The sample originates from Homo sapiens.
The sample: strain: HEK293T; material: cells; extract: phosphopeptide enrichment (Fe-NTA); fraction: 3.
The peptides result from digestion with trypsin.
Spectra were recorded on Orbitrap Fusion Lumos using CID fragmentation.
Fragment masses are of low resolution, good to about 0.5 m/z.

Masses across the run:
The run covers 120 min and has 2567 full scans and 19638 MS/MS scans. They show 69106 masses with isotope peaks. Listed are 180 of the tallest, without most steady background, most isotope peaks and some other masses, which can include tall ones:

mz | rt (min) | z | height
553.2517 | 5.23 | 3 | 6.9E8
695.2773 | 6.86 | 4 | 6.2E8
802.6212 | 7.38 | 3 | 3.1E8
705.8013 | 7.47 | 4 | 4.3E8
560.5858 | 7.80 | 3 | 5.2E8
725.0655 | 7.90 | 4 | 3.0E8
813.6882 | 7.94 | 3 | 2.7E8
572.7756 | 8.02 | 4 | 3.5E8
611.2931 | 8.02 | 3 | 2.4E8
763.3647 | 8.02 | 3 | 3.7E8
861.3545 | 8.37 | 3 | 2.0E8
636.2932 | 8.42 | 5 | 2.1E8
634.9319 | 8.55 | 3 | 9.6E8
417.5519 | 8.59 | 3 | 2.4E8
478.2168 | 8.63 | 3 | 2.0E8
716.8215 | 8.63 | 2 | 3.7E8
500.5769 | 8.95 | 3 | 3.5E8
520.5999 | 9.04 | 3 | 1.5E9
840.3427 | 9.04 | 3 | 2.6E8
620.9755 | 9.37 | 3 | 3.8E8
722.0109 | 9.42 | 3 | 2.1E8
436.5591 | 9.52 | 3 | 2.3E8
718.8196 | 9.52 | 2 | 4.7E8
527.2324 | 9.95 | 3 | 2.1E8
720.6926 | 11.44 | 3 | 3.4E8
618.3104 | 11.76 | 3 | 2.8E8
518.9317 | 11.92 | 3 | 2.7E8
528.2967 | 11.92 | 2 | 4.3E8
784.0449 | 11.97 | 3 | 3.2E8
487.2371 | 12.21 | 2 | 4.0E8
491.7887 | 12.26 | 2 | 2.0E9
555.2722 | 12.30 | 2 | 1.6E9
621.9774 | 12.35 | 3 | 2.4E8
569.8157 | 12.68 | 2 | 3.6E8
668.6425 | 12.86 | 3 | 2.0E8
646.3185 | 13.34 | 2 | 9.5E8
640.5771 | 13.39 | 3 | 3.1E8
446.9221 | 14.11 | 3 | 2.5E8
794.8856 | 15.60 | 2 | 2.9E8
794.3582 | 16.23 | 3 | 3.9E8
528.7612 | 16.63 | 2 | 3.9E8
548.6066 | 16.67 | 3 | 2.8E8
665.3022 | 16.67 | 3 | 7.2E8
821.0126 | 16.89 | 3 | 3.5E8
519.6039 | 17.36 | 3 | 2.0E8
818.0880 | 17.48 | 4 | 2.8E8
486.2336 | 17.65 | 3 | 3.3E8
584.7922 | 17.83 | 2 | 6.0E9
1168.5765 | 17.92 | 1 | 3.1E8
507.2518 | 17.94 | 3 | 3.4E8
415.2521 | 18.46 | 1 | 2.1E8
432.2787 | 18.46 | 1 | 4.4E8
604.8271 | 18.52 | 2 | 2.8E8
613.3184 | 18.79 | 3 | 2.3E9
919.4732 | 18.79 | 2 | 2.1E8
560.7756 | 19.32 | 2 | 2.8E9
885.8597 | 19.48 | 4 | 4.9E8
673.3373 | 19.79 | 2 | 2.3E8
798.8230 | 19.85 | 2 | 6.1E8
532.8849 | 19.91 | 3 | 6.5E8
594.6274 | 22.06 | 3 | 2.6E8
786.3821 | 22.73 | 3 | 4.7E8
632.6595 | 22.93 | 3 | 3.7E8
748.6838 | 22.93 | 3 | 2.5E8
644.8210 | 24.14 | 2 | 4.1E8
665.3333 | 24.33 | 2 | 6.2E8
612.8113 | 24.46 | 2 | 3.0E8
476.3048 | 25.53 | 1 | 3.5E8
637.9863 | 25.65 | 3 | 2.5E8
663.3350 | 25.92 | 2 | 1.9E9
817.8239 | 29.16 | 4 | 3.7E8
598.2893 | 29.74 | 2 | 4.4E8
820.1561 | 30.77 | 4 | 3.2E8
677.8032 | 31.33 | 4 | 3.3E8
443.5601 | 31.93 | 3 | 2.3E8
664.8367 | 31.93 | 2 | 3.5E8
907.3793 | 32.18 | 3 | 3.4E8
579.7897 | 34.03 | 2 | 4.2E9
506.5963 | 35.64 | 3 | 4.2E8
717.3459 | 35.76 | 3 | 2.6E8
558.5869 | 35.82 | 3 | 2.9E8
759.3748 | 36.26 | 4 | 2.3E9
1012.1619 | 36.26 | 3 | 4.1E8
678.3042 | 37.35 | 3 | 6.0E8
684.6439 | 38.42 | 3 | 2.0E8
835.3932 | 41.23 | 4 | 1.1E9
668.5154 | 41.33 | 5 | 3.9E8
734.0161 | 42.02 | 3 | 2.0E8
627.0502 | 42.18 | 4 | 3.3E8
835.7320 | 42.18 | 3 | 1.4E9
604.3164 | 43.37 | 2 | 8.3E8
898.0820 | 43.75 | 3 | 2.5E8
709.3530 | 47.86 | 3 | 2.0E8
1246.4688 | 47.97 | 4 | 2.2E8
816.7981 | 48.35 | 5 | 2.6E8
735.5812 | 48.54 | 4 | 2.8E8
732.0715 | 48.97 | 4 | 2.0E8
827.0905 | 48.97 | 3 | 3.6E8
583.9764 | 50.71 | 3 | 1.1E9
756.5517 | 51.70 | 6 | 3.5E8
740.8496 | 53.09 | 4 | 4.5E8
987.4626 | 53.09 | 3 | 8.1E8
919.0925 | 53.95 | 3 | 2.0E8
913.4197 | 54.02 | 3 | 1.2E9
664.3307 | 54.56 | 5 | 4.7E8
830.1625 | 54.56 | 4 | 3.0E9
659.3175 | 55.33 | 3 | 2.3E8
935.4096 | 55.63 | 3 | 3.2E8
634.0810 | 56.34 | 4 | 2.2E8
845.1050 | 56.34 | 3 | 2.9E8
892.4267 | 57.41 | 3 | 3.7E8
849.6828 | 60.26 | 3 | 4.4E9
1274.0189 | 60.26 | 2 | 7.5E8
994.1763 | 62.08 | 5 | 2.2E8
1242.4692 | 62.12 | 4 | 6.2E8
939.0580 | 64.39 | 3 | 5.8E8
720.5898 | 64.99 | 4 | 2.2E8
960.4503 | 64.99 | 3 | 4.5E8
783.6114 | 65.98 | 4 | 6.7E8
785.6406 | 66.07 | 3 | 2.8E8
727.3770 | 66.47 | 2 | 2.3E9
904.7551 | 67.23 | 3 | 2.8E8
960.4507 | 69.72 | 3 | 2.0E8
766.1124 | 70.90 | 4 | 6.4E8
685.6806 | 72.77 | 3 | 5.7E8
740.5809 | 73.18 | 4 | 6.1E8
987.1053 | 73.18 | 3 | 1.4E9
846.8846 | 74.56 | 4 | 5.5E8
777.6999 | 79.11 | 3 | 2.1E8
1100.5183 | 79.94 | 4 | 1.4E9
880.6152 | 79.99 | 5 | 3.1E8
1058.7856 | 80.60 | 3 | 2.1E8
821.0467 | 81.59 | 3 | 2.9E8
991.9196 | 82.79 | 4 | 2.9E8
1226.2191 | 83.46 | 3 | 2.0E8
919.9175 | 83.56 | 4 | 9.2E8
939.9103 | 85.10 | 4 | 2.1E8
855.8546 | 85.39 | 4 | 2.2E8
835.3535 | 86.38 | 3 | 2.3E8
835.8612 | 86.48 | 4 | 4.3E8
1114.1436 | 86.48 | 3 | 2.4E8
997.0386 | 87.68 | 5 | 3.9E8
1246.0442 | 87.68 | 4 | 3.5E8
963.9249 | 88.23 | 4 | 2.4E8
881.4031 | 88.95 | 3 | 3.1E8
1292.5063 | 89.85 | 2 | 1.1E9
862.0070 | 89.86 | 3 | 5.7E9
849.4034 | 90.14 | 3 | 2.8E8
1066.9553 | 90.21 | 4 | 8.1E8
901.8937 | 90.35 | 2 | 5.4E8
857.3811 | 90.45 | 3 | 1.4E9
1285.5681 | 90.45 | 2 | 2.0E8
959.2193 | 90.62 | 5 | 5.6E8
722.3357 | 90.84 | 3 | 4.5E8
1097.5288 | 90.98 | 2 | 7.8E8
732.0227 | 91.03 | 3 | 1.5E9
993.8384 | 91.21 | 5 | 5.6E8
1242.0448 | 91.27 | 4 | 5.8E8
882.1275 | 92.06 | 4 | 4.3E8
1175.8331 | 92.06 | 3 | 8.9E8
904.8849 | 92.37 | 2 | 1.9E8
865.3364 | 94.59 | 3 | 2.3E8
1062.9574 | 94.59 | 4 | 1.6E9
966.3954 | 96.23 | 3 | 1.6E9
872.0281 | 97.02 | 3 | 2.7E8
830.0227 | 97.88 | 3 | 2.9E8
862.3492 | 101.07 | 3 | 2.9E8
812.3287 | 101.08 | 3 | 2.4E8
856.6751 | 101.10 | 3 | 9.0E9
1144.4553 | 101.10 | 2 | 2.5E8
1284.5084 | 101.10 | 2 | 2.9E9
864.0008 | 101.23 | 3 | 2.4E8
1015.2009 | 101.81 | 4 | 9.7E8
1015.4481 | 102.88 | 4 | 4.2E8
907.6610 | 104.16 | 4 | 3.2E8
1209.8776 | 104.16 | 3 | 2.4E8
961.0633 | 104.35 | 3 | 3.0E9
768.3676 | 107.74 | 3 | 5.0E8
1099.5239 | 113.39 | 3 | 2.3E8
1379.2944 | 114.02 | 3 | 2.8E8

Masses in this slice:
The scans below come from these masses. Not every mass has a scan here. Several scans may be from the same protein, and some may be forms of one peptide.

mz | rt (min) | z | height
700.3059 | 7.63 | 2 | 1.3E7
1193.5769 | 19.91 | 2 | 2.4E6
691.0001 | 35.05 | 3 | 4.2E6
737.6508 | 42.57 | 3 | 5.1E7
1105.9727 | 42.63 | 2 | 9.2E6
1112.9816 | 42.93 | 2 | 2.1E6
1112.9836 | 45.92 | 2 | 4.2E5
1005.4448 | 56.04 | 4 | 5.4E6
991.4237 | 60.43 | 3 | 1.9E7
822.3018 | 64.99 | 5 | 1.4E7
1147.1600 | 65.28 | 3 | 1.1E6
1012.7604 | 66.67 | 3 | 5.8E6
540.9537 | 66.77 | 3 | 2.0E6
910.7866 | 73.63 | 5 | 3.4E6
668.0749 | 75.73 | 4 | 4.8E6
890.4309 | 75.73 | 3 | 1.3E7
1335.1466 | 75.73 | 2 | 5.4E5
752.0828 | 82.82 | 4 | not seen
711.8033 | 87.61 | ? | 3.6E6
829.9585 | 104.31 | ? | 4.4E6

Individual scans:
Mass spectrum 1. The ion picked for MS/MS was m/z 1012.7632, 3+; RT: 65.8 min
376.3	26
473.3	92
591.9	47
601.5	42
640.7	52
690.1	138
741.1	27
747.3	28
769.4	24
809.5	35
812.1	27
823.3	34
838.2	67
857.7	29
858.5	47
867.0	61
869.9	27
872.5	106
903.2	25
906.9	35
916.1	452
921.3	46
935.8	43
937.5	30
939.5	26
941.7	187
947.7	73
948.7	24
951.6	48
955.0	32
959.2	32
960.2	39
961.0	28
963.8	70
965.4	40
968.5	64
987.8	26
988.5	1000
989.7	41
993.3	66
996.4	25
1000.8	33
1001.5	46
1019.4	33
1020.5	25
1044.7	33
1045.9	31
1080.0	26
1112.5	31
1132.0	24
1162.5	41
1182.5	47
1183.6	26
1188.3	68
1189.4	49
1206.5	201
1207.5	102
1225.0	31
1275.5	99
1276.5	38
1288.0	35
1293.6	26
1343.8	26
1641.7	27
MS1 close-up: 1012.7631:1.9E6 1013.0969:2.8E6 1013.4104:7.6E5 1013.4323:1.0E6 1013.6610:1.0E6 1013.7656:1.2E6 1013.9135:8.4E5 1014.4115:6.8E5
Best candidate: (tmt)-YSPTS(ph)PTYSPTS(ph)PVYT(ph)PTS(ph)PK(tmt)
Match confidence: 45%
Competing matches: (tmt)-YS(ph)PTSPTYSPTS(ph)PVYT(ph)PTS(ph)PK(tmt) - 40%; (tmt)-YSPT(ph)SPTYSPTS(ph)PVYT(ph)PTS(ph)PK(tmt) - 5%
From: DNA-directed RNA polymerase II subunit RPB1 (POLR2A, P24928)
Annotation (top candidate): y(14)-18^2 (988.5) | y(13)^2 (916.1) | b(8) (1206.5) | y(9)^2 (690.1) | y(12)^2 (872.5) | b(8) M+1 (1207.5) | b(9)-18 (1275.5) | y(2) (473.3) | y(13)-98^2 (867.0) | y(7) (1182.5) | y(6)-18 (1001.5) | b(9)-18 M+1 (1276.5) | y(6) (1019.4) | b(5)-98 (747.3) | y(1) (376.3) | b(9) (1293.6) | y(6) M+1 (1020.5)

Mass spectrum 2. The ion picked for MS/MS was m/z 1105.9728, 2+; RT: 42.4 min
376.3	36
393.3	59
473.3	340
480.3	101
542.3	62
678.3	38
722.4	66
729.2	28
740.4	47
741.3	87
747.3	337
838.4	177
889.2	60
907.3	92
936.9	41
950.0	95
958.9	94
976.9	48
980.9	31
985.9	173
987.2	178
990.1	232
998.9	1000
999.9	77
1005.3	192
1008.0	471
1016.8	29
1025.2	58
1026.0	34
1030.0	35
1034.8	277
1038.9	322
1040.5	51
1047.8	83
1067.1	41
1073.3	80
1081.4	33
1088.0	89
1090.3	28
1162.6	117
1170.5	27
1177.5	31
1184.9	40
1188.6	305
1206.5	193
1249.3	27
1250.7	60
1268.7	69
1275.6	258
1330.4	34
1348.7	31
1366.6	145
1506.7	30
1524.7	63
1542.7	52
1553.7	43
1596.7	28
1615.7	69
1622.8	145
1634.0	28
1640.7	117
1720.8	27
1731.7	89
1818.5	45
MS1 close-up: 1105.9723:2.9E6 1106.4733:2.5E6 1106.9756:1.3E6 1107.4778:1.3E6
Best candidate: (tmt)-YSPTS(ph)PTYS(ph)PTS(ph)PK(tmt)
Match confidence: 80%
Competing matches: (tmt)-YSPTS(ph)PTYS(ph)PT(ph)SPK(tmt) - 15%
From: DNA-directed RNA polymerase II subunit RPB1 (POLR2A, P24928)
Annotation (top candidate): y(2) (473.3) | b(5)-98 (747.3) | b(8)-18 (1188.6) | b(9)-98 (1275.6) | b(8) (1206.5) | y(6) (1005.3) | y(5) (838.4) | y(9) (1366.6) | b(12)-98 (1640.7) | b(2) (480.3) | y(6)-98 (907.3) | y(12) (1731.7) | y(4) (741.3) | y(3)-98 (542.3) | b(1) (393.3) | y(5)-98 (740.4) | b(11)-18 (1553.7) | b(4) (678.3) | y(1) (376.3) | y(9)-18 (1348.7) | y(13)-98 (1720.8)

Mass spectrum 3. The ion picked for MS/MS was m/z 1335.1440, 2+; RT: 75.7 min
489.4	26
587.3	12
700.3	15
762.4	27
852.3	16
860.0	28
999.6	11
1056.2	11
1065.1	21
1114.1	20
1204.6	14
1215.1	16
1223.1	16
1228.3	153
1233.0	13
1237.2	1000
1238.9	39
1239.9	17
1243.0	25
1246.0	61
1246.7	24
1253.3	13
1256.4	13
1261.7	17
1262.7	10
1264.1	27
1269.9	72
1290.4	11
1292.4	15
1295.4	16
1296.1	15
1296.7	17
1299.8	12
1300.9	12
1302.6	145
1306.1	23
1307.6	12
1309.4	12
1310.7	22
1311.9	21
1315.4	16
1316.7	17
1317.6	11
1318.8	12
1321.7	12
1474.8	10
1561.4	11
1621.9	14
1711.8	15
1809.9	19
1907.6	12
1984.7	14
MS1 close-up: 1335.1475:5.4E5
Best candidate: (tmt)-DIEIS(ph)T(ph)EEEK(tmt)DTGDLK(tmt)
Match confidence: 85%
From: La-related protein 7 (LARP7, Q4G0J3)
Annotation: y(5) (762.4) | y(2) (489.4) | y(15)-98^2 (1114.1) | b(11)-98 (1809.9)

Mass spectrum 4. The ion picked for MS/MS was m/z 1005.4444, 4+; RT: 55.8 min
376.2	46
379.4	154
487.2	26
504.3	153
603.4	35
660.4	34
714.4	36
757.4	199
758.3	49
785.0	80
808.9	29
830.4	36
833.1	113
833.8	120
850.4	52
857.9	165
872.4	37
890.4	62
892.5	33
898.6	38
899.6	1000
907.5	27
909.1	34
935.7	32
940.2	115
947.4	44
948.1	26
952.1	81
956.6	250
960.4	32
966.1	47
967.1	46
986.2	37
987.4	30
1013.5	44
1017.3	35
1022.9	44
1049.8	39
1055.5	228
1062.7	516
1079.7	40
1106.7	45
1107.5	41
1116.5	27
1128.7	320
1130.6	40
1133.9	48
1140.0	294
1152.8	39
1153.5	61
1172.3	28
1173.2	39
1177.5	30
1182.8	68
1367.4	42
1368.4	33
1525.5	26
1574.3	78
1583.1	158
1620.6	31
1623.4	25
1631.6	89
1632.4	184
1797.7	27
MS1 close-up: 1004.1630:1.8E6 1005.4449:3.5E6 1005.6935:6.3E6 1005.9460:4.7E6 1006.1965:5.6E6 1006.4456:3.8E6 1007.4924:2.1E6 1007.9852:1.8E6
Best candidate: (tmt)-TEGSENS(ph)DLDK(tmt)T(ph)PPPS(ph)PPPEEDEDPGVQK(tmt)
Match confidence: 40%
Competing matches: (tmt)-TEGS(ph)ENSDLDK(tmt)T(ph)PPPS(ph)PPPEEDEDPGVQK(tmt) - 30%; (tmt)-T(ph)EGSENSDLDK(tmt)T(ph)PPPS(ph)PPPEEDEDPGVQK(tmt) - 5%
From: Chromodomain-helicase-DNA-binding protein 7 (CHD7, Q9P2D1), if the peptide is right
Annotation (top candidate): b(12)-98^2 (899.6) | y(17)^2 (1062.7) | b(16)-98^2 (1128.7) | y(15)-18^2 (956.6) | y(5) (757.4) | b(11)^2 (857.9) | b(24)-98^2 (1583.1) | y(5)^2 (379.4) | y(2) (504.3) | y(13)^2 (833.8) | b(24)^2 or b(25)-98^2 (1631.6) | y(12)^2 (785.0) | b(23)^2 (1574.3) | y(5) M+1 (758.3) | y(1) (376.2) | y(17)-98^2 (1013.5) | y(6) (872.4) | b(6)-17 (830.4) | y(3) (603.4) | y(4) (660.4) | b(11)-98^2 (808.9) | b(12)-98 (1797.7) | y(8) (1116.5) | b(23)-98^2 (1525.5) | b(13)-98^2 (948.1)

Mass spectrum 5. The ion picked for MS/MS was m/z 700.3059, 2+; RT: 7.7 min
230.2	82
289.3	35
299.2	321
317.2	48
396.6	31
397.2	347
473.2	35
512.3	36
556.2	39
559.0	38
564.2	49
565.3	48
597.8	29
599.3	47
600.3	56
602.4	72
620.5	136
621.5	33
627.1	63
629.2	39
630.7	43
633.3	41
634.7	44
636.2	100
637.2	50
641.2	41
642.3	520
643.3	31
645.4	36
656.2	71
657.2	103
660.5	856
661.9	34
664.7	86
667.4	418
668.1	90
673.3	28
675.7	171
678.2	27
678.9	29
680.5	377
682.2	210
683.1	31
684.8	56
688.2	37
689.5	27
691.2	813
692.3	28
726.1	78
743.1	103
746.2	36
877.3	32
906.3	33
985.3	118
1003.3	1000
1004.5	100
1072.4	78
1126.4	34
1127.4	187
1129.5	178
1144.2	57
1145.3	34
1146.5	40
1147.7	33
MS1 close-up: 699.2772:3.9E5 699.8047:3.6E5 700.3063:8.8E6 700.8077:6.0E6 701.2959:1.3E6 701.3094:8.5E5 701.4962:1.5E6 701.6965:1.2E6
Best candidate: (tmt)-S(ph)PYSGSSYSR
Match confidence: 99%
From: E3 ubiquitin-protein ligase RBBP6 (RBBP6, Q7Z6E9)
Annotation: y(9) (1003.3) | parent-18^2 (691.2) | b(1) (397.2) | b(9)-98 (1127.4) | y(9)-18 (985.3) | b(3) (657.2) | y(7) (743.1) | y(9) M+1 (1004.5) | y(6) (656.2) | y(5) (599.3) | a(3) (629.2) | y(4) (512.3) | y(8) (906.3) | b(7)-98 (877.3)

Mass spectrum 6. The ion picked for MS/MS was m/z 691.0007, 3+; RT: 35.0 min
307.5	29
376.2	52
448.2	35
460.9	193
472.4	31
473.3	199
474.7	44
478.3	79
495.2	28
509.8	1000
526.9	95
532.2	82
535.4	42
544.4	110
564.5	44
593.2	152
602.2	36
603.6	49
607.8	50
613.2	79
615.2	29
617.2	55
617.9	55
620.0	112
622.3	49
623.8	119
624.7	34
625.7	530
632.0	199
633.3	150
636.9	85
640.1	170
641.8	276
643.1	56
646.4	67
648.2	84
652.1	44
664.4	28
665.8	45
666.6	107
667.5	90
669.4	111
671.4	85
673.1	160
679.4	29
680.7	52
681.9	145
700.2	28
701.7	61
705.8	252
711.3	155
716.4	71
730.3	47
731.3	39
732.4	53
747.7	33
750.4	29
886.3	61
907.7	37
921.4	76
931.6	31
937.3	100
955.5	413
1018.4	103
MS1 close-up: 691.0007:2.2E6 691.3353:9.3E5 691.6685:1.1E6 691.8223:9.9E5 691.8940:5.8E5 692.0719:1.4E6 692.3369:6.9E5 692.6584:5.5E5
Best candidate: (tmt)-SNTEPQS(ph)PPIAS(ph)PK(tmt)
Match confidence: 95%
From: TATA element modulatory factor (TMF1, P82094)
Annotation: y(7)^2 (509.8) | b(7)-98 (955.5) | y(10)^2 (705.8) | b(10)-98^2 (632.0) | y(2) (473.3) | y(3) (640.1) | y(4) (711.3) | y(8)^2 (593.2) | y(8)-98^2 (544.4) | y(7) (1018.4) | b(8)-98^2 (526.9) | b(3) (532.2) | b(7)-98^2 (478.3) | y(4)-98 (613.2) | y(6) (921.4) | b(11)^2 (716.4) | b(6) (886.3) | y(1) (376.2) | y(3)-18 (622.3)

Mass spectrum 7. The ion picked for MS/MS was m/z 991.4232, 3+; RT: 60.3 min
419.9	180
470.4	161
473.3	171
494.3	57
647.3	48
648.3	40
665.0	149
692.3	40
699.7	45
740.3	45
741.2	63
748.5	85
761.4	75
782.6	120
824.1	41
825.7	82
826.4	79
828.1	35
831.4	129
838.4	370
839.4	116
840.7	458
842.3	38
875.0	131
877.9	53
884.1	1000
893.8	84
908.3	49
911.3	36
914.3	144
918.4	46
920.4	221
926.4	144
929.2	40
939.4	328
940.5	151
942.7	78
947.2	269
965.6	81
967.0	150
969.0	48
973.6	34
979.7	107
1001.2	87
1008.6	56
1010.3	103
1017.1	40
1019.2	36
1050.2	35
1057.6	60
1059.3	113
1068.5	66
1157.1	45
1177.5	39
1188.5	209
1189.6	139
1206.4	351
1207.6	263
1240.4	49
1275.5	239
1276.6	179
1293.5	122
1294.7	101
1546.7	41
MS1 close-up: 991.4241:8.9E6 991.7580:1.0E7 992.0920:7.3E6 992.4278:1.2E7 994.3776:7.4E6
Best candidate: (tmt)-YTPTS(ph)PSYSPSS(ph)PEYTPTS(ph)PK(tmt)
Match confidence: 70%
Competing matches: (tmt)-YTPTS(ph)PSYSPS(ph)SPEYTPTS(ph)PK(tmt) - 5%; (tmt)-YTPTS(ph)PSYSPSS(ph)PEYTPT(ph)SPK(tmt) - 5%
From: DNA-directed RNA polymerase II subunit RPB1 (POLR2A, P24928)
Annotation (top candidate): y(13)^2 (884.1) | y(12)^2 (840.7) | y(5) (838.4) | b(8) (1206.4) | y(6) (939.4) | b(8) M+1 (1207.6) | b(9)-18 (1275.5) | b(8)-18 (1188.5) | y(5)^2 (419.9) | b(9)-18 M+1 (1276.6) | y(2) (473.3) | y(6)^2 (470.4) | y(6) M+1 (940.5) | y(9)^2 (665.0) | b(8)-18 M+1 (1189.6) | y(13)-18^2 (875.0) | y(12)-18^2 or a(5) (831.4) | b(9) (1293.5) | y(5) M+1 (839.4) | b(9) M+1 (1294.7) | y(10)^2 (748.5) | y(14)^2 (965.6) | b(5)-98 (761.4) | y(4) (741.2) | y(16)^2 (1057.6) | b(2) (494.3) | b(12)-98 (1546.7) | b(4) (692.3) | b(16)-98^2 (1019.2)

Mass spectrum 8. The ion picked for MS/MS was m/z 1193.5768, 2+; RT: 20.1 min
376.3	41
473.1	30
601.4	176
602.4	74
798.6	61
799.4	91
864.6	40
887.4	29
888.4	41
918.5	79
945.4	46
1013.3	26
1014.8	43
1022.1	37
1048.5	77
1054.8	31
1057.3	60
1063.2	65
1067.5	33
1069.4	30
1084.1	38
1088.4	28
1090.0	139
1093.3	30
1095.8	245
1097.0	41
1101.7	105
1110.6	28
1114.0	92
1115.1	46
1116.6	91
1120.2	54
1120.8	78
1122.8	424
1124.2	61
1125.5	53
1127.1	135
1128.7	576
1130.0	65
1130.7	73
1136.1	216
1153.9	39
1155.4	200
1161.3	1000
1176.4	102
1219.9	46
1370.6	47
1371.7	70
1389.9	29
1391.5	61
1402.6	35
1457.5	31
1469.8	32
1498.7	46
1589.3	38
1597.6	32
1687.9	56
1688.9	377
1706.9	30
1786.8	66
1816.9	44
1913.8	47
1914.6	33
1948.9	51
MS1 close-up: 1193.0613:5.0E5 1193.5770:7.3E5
Best candidate: (tmt)-SRPTSEGS(ph)DIESTEPQK(tmt)
Match confidence: 55%
Competing matches: (tmt)-SRPTS(ph)EGSDIESTEPQK(tmt) - 10%; (tmt)-SRPTSEGSDIES(ph)TEPQK(tmt) - 10%; (tmt)-SRPT(ph)SEGSDIESTEPQK(tmt) - 5%
From: La-related protein 7 (LARP7, Q4G0J3), if the peptide is right
Annotation (top candidate): b(9)-98 (1128.7) | y(3) (601.4) | y(6) (918.5) | y(3) M+1 (602.4) | b(14)-98 (1687.9) | b(11)-98 (1370.6) | y(15) (1913.8) | y(14) (1816.9) | y(1) (376.3) | b(12)-98 (1457.5) | b(2) (473.1) | b(6) (887.4) | b(8)-98 (1013.3)

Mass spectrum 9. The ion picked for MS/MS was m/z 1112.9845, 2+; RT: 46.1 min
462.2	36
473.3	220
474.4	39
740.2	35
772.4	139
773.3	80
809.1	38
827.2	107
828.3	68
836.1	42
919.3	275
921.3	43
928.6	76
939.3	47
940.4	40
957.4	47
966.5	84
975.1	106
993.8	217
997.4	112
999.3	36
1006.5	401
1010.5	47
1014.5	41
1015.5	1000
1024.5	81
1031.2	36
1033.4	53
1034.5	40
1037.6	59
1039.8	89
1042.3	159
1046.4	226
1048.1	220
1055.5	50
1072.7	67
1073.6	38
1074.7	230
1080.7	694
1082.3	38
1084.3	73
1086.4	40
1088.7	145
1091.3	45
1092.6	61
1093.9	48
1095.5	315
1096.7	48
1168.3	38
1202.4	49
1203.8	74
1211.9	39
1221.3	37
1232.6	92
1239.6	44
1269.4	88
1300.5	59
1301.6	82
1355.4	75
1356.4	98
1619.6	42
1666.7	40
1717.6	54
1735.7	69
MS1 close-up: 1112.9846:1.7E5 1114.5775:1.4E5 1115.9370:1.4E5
Best candidate: (tmt)-YS(ph)PTS(ph)PTYS(ph)PTTPK(tmt)
Match confidence: 60%
Competing matches: (tmt)-YS(ph)PT(ph)SPTYS(ph)PTTPK(tmt) - 10%
From: DNA-directed RNA polymerase II subunit RPB1 (POLR2A, P24928), if the peptide is right
Annotation (top candidate): a(7) (1095.5) | y(2) (473.3) | y(5) (772.4) | b(5)-98 (827.2) | y(5) M+1 (773.3) | b(9)-98 (1355.4) | b(5)-98 M+1 (828.3) | y(9) (1300.5) | y(6) (939.3) | y(6)-18 (921.3) | y(2) M+1 (474.4) | b(2)-98 (462.2) | b(4)-18 (740.2)

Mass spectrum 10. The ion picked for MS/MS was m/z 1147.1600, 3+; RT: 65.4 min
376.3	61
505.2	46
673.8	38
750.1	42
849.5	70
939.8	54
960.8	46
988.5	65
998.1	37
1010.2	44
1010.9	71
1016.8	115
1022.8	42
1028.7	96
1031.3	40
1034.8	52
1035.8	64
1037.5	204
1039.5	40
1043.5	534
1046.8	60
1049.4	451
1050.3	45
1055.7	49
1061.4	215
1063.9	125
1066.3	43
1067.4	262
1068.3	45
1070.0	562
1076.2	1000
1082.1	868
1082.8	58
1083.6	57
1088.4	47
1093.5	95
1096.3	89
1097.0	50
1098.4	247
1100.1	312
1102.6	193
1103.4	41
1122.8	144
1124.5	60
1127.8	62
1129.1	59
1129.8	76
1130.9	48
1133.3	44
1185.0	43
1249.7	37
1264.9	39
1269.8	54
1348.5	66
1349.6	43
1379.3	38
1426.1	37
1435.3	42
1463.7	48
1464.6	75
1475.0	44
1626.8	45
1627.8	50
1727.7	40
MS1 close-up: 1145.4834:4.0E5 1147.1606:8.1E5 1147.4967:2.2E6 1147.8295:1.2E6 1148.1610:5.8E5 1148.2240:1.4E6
Best candidate: (tmt)-VTGTEGSSSTLVDYTS(ph)TS(ph)S(ph)TGGS(ph)PVRK(tmt)
Match confidence: 30%
Competing matches: (tmt)-VTGTEGSSSTLVDYTST(ph)S(ph)S(ph)TGGS(ph)PVRK(tmt) - 15%; (tmt)-VTGTEGSSSTLVDYTST(ph)S(ph)ST(ph)GGS(ph)PVRK(tmt) - 10%; (tmt)-VTGTEGSSSTLVDYTS(ph)T(ph)S(ph)STGGS(ph)PVRK(tmt) - 10%
From: E3 ubiquitin-protein ligase RBBP6 (RBBP6, Q7Z6E9), if the peptide is right
Annotation (top candidate): b(18)^2 (1082.1) | y(15)-18^2 (1037.5) | y(8)-17 (1093.5) | y(16)^2 (1096.3) | y(1) (376.3) | b(14) M+1 (1627.8) | b(13) (1463.7) | b(14) (1626.8) | b(15) (1727.7) | y(10)-98^2 (673.8) | b(11) (1249.7)

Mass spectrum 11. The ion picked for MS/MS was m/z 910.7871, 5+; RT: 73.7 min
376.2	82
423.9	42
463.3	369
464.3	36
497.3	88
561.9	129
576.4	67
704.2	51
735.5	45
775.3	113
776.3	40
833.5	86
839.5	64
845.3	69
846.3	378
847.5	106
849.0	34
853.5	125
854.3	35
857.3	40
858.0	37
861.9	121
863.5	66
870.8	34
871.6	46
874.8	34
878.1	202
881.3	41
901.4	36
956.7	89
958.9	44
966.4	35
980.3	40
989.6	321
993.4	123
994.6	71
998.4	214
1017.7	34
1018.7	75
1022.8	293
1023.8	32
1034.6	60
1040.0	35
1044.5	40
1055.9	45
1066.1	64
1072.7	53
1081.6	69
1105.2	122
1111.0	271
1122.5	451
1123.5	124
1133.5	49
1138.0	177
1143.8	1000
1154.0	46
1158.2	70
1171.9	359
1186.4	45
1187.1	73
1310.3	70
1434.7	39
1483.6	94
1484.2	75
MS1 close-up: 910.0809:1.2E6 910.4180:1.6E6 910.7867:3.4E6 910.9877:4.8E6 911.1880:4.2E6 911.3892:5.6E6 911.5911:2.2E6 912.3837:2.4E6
Best candidate: (tmt)-ETDEAAFEPDYNES(ph)DSESNVSVK(tmt)EEES(ph)S(ph)GNISK(tmt)
Match confidence: 10%
Competing matches: (tmt)-ETDEAAFEPDYNESDS(ph)ESNVSVK(tmt)EEES(ph)S(ph)GNISK(tmt) - 10%; (tmt)-ETDEAAFEPDYNESDSESNVS(ph)VK(tmt)EEES(ph)S(ph)GNISK(tmt) - 10%; (tmt)-ETDEAAFEPDYNESDSES(ph)NVSVK(tmt)EEES(ph)S(ph)GNISK(tmt) - 10%
From: E3 ubiquitin-protein ligase RBBP6 (RBBP6, Q7Z6E9), if the peptide is right
Annotation (top candidate): y(25)^3 (1143.8) | b(8) (1122.5) | b(6) (846.3) | y(2) (463.3) | b(19)-98^2 or y(17)-98^2 (1171.9) | b(8)^2 (561.9) | b(8) M+1 (1123.5) | b(7) (993.4) | b(5) (775.3) | b(7)^2 (497.3) | y(1) (376.2) | b(7) M+1 (994.6) | y(3) (576.4) | b(4) (704.2) | b(5) M+1 (776.3) | y(2) M+1 (464.3)

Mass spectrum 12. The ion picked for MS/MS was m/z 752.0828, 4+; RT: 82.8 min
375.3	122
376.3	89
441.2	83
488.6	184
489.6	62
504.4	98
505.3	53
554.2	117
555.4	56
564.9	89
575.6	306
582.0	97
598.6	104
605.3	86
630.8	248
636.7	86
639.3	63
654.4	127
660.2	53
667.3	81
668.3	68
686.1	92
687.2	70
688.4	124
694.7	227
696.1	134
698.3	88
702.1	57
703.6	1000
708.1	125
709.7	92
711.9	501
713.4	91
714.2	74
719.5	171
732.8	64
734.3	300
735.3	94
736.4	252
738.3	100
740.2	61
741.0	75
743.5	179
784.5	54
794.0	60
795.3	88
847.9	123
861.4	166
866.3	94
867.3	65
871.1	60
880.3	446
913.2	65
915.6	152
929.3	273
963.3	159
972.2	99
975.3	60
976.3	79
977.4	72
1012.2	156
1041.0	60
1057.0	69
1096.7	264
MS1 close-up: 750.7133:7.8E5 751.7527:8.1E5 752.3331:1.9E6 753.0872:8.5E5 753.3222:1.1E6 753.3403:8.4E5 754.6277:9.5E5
Best candidate: (tmt)-DET(ph)RDGFYM(ox)EDGDPSVAQLLHER
Match confidence: 80%
Competing matches: (tmt)-DETRDGFYM(ox)EDGDPS(ph)VAQLLHER - 15%
From: Chromodomain-helicase-DNA-binding protein 7 (CHD7, Q9P2D1)
Annotation (top candidate): b(13)-98^2 (880.3) | y(10)^2 (575.6) | b(10)-98^2 (736.4) | y(4) (554.2) | b(8)-98^2 (598.6) | b(15)-98^2 (972.2) | y(7) (866.3) | b(4)-98 (713.4) | y(6) (795.3) | y(3) (441.2) | y(5) (667.3) | b(17)-98^2 (1057.0) | y(7) M+1 (867.3) | b(11)-98^2 (794.0) | y(4) M+1 (555.4) | y(20)^3 (784.5)

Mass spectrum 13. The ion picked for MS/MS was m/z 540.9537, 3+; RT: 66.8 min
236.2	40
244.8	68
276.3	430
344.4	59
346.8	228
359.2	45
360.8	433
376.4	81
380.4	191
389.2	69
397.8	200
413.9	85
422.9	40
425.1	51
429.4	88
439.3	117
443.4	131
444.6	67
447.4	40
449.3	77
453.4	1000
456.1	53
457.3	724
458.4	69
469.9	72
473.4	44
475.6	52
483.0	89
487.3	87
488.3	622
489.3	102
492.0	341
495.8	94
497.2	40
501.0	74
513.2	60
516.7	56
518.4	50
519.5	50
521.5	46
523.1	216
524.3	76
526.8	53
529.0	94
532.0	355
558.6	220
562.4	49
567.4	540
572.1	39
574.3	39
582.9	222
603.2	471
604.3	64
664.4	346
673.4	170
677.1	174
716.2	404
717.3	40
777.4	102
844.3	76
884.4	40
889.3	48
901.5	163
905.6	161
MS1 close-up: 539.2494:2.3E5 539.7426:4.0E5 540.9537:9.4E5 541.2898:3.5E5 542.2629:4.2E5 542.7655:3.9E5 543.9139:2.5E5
Best candidate: (tmt)-NIPS(-h2o)PGQLDPDTR
Match confidence: 85%
From: Chromodomain-helicase-DNA-binding protein 7 (CHD7, Q9P2D1)
Annotation: b(7)^2 (453.4) | b(2) (457.3) | y(4) (488.3) | b(9)^2 (567.4) | y(5) (603.2) | b(5)^2 (360.8) | y(2) (276.3) | y(6) (716.2) | b(11)-18^2 (664.4) | y(11)^2 (582.9) | b(9)-18^2 (558.6) | b(6)-18^2 (380.4) | b(11)^2 (673.4) | y(8) (901.5) | b(7) (905.6) | b(2)-18 (439.3) | y(4) M+1 (489.3) | b(6) (777.4) | a(2) (429.4) | y(7)-18^2 (413.9) | y(7) (844.3) | b(6)^2 (389.2) | b(2) M+1 (458.4) | y(5) M+1 (604.3) | b(1) (344.4) | y(7)^2 (422.9) | y(6) M+1 (717.3)

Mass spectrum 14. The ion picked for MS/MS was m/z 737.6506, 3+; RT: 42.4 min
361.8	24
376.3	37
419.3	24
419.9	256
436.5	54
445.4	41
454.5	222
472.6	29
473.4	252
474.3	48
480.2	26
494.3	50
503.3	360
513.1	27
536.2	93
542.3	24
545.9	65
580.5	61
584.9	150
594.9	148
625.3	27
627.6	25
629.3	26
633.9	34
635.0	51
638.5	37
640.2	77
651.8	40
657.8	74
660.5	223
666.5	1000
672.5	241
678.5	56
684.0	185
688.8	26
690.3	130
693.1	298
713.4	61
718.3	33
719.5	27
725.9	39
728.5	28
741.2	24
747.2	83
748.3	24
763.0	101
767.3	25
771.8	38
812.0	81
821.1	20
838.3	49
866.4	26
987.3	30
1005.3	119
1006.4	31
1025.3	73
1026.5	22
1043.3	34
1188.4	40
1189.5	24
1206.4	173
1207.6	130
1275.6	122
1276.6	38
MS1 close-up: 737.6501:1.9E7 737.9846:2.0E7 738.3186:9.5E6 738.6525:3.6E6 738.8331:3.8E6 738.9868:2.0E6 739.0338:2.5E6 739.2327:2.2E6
Best candidate: (tmt)-YSPTS(ph)PTYS(ph)PTS(ph)PK(tmt)
Match confidence: 90%
From: DNA-directed RNA polymerase II subunit RPB1 (POLR2A, P24928)
Annotation: y(6)^2 (503.3) | y(5)^2 (419.9) | y(2) or b(7)-98^2 (473.4) | y(6)-98^2 (454.5) | y(9)^2 (684.0) | b(8) (1206.4) | y(7)^2 (584.9) | b(8)-18^2 (594.9) | b(8) M+1 (1207.6) | b(9)-98 (1275.6) | y(6) (1005.3) | y(7)-98^2 (536.2) | b(5)-98 (747.2) | y(3) (640.2) | b(7)-18 (1025.3) | y(5) (838.3) | b(8)-18 (1188.4) | b(9)-98 M+1 (1276.6) | y(1) (376.3) | b(7) (1043.3) | y(10)-98^2 (718.3) | y(6) M+1 (1006.4) | y(6)-18 (987.3) | b(2) (480.2) | y(12)^2 (866.4) | y(10)^2 (767.3) | y(4) (741.2) | b(8)-18 M+1 (1189.5) | y(3)-98 (542.3) | b(5)-98 M+1 (748.3) | b(7)-18 M+1 (1026.5)

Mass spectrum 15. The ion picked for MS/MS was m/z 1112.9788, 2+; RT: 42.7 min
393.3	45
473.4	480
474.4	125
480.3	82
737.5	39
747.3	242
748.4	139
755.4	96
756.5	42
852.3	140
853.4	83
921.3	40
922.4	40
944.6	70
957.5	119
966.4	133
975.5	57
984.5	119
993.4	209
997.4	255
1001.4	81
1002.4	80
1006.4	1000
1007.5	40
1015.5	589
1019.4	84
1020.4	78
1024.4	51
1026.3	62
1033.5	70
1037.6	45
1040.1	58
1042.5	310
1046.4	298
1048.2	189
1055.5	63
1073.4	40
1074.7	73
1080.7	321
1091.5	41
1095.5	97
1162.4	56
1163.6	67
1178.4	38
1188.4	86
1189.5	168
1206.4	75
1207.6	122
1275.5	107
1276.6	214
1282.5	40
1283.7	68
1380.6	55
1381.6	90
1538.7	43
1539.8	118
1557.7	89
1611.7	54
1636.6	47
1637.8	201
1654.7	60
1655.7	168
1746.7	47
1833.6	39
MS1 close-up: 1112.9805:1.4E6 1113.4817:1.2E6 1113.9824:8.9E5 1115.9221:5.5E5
Best candidate: (tmt)-YSPTS(ph)PTYS(ph)PTT(ph)PK(tmt)
Match confidence: 65%
Competing matches: (tmt)-YSPTS(ph)PTYS(ph)PT(ph)TPK(tmt) - 10%; (tmt)-YSPT(ph)SPTYS(ph)PTT(ph)PK(tmt) - 10%; (tmt)-YS(ph)PTSPTYS(ph)PTT(ph)PK(tmt) - 5%
From: DNA-directed RNA polymerase II subunit RPB1 (POLR2A, P24928)
Annotation (top candidate): a(7) (1015.5) | y(2) (473.4) | b(5)-98 (747.3) | y(5) (852.3) | b(5)-98 M+1 (748.4) | y(2) M+1 (474.4) | b(9)-98 (1275.5) | y(4) (755.4) | b(8)-18 (1188.4) | y(6) (1019.4) | y(5) M+1 (853.4) | b(2) (480.3) | y(6)-18 (1001.4) | b(8) (1206.4) | y(8) (1283.7) | b(12)-98 (1654.7) | y(9) (1380.6) | b(1) (393.3) | y(4) M+1 (756.5) | y(6)-98 (921.3) | y(9)-98 (1282.5) | y(4)-18 (737.5) | a(8) (1178.4)

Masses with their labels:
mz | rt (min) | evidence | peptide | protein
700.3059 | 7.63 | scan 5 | (tmt)-S(ph)PYSGSSYSR | RBBP6
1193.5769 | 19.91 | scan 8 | (tmt)-SRPTSEGS(ph)DIESTEPQK(tmt) (uncertain) | LARP7, if the peptide is right
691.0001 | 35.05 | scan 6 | (tmt)-SNTEPQS(ph)PPIAS(ph)PK(tmt) | TMF1
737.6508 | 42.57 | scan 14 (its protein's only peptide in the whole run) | (tmt)-YSPTS(ph)PTYS(ph)PTS(ph)PK(tmt) | POLR2A (rests on one peptide)
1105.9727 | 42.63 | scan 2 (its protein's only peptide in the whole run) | (tmt)-YSPTS(ph)PTYS(ph)PTS(ph)PK(tmt) (site uncertain) | POLR2A (rests on one peptide)
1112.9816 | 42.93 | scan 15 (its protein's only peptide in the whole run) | (tmt)-YSPTS(ph)PTYS(ph)PTT(ph)PK(tmt) (site uncertain) | POLR2A (rests on one peptide)
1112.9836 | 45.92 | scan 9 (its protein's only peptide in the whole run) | (tmt)-YS(ph)PTS(ph)PTYS(ph)PTTPK(tmt) (uncertain) | POLR2A, if the peptide is right (rests on one peptide)
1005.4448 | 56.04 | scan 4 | (tmt)-TEGSENS(ph)DLDK(tmt)T(ph)PPPS(ph)PPPEEDEDPGVQK(tmt) (only a guess) | CHD7, if the peptide is right
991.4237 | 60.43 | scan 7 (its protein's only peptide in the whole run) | (tmt)-YTPTS(ph)PSYSPSS(ph)PEYTPTS(ph)PK(tmt) (site uncertain) | POLR2A (rests on one peptide)
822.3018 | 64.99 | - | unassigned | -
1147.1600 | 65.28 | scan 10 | (tmt)-VTGTEGSSSTLVDYTS(ph)TS(ph)S(ph)TGGS(ph)PVRK(tmt) (only a guess) | RBBP6, if the peptide is right
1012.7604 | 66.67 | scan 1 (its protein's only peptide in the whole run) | (tmt)-YSPTS(ph)PTYSPTS(ph)PVYT(ph)PTS(ph)PK(tmt) (site uncertain) | POLR2A (rests on one peptide)
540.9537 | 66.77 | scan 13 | (tmt)-NIPS(-h2o)PGQLDPDTR | CHD7
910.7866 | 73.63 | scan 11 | (tmt)-ETDEAAFEPDYNES(ph)DSESNVSVK(tmt)EEES(ph)S(ph)GNISK(tmt) (only a guess) | RBBP6, if the peptide is right
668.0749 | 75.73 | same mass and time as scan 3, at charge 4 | (tmt)-DIEIS(ph)T(ph)EEEK(tmt)DTGDLK(tmt) | LARP7
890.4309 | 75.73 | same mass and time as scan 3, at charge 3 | (tmt)-DIEIS(ph)T(ph)EEEK(tmt)DTGDLK(tmt) | LARP7
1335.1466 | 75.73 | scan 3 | (tmt)-DIEIS(ph)T(ph)EEEK(tmt)DTGDLK(tmt) | LARP7
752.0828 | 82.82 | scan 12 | (tmt)-DET(ph)RDGFYM(ox)EDGDPSVAQLLHER (site uncertain) | CHD7
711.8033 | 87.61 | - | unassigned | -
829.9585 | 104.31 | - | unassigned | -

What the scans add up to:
- Scans 1, 2, 7, 14 and 15: 4 peptides of DNA-directed RNA polymerase II subunit RPB1 (POLR2A, P24928). These scans cover residues 1839-1859 and 1874-1922 of its 1970 residues. Scan 9 may belong here too.
- Scans 12 and 13: 2 peptides of Chromodomain-helicase-DNA-binding protein 7 (CHD7, Q9P2D1). These scans cover residues 2281-2303 and 2556-2568 of its 2997 residues. Scan 4 may belong here too.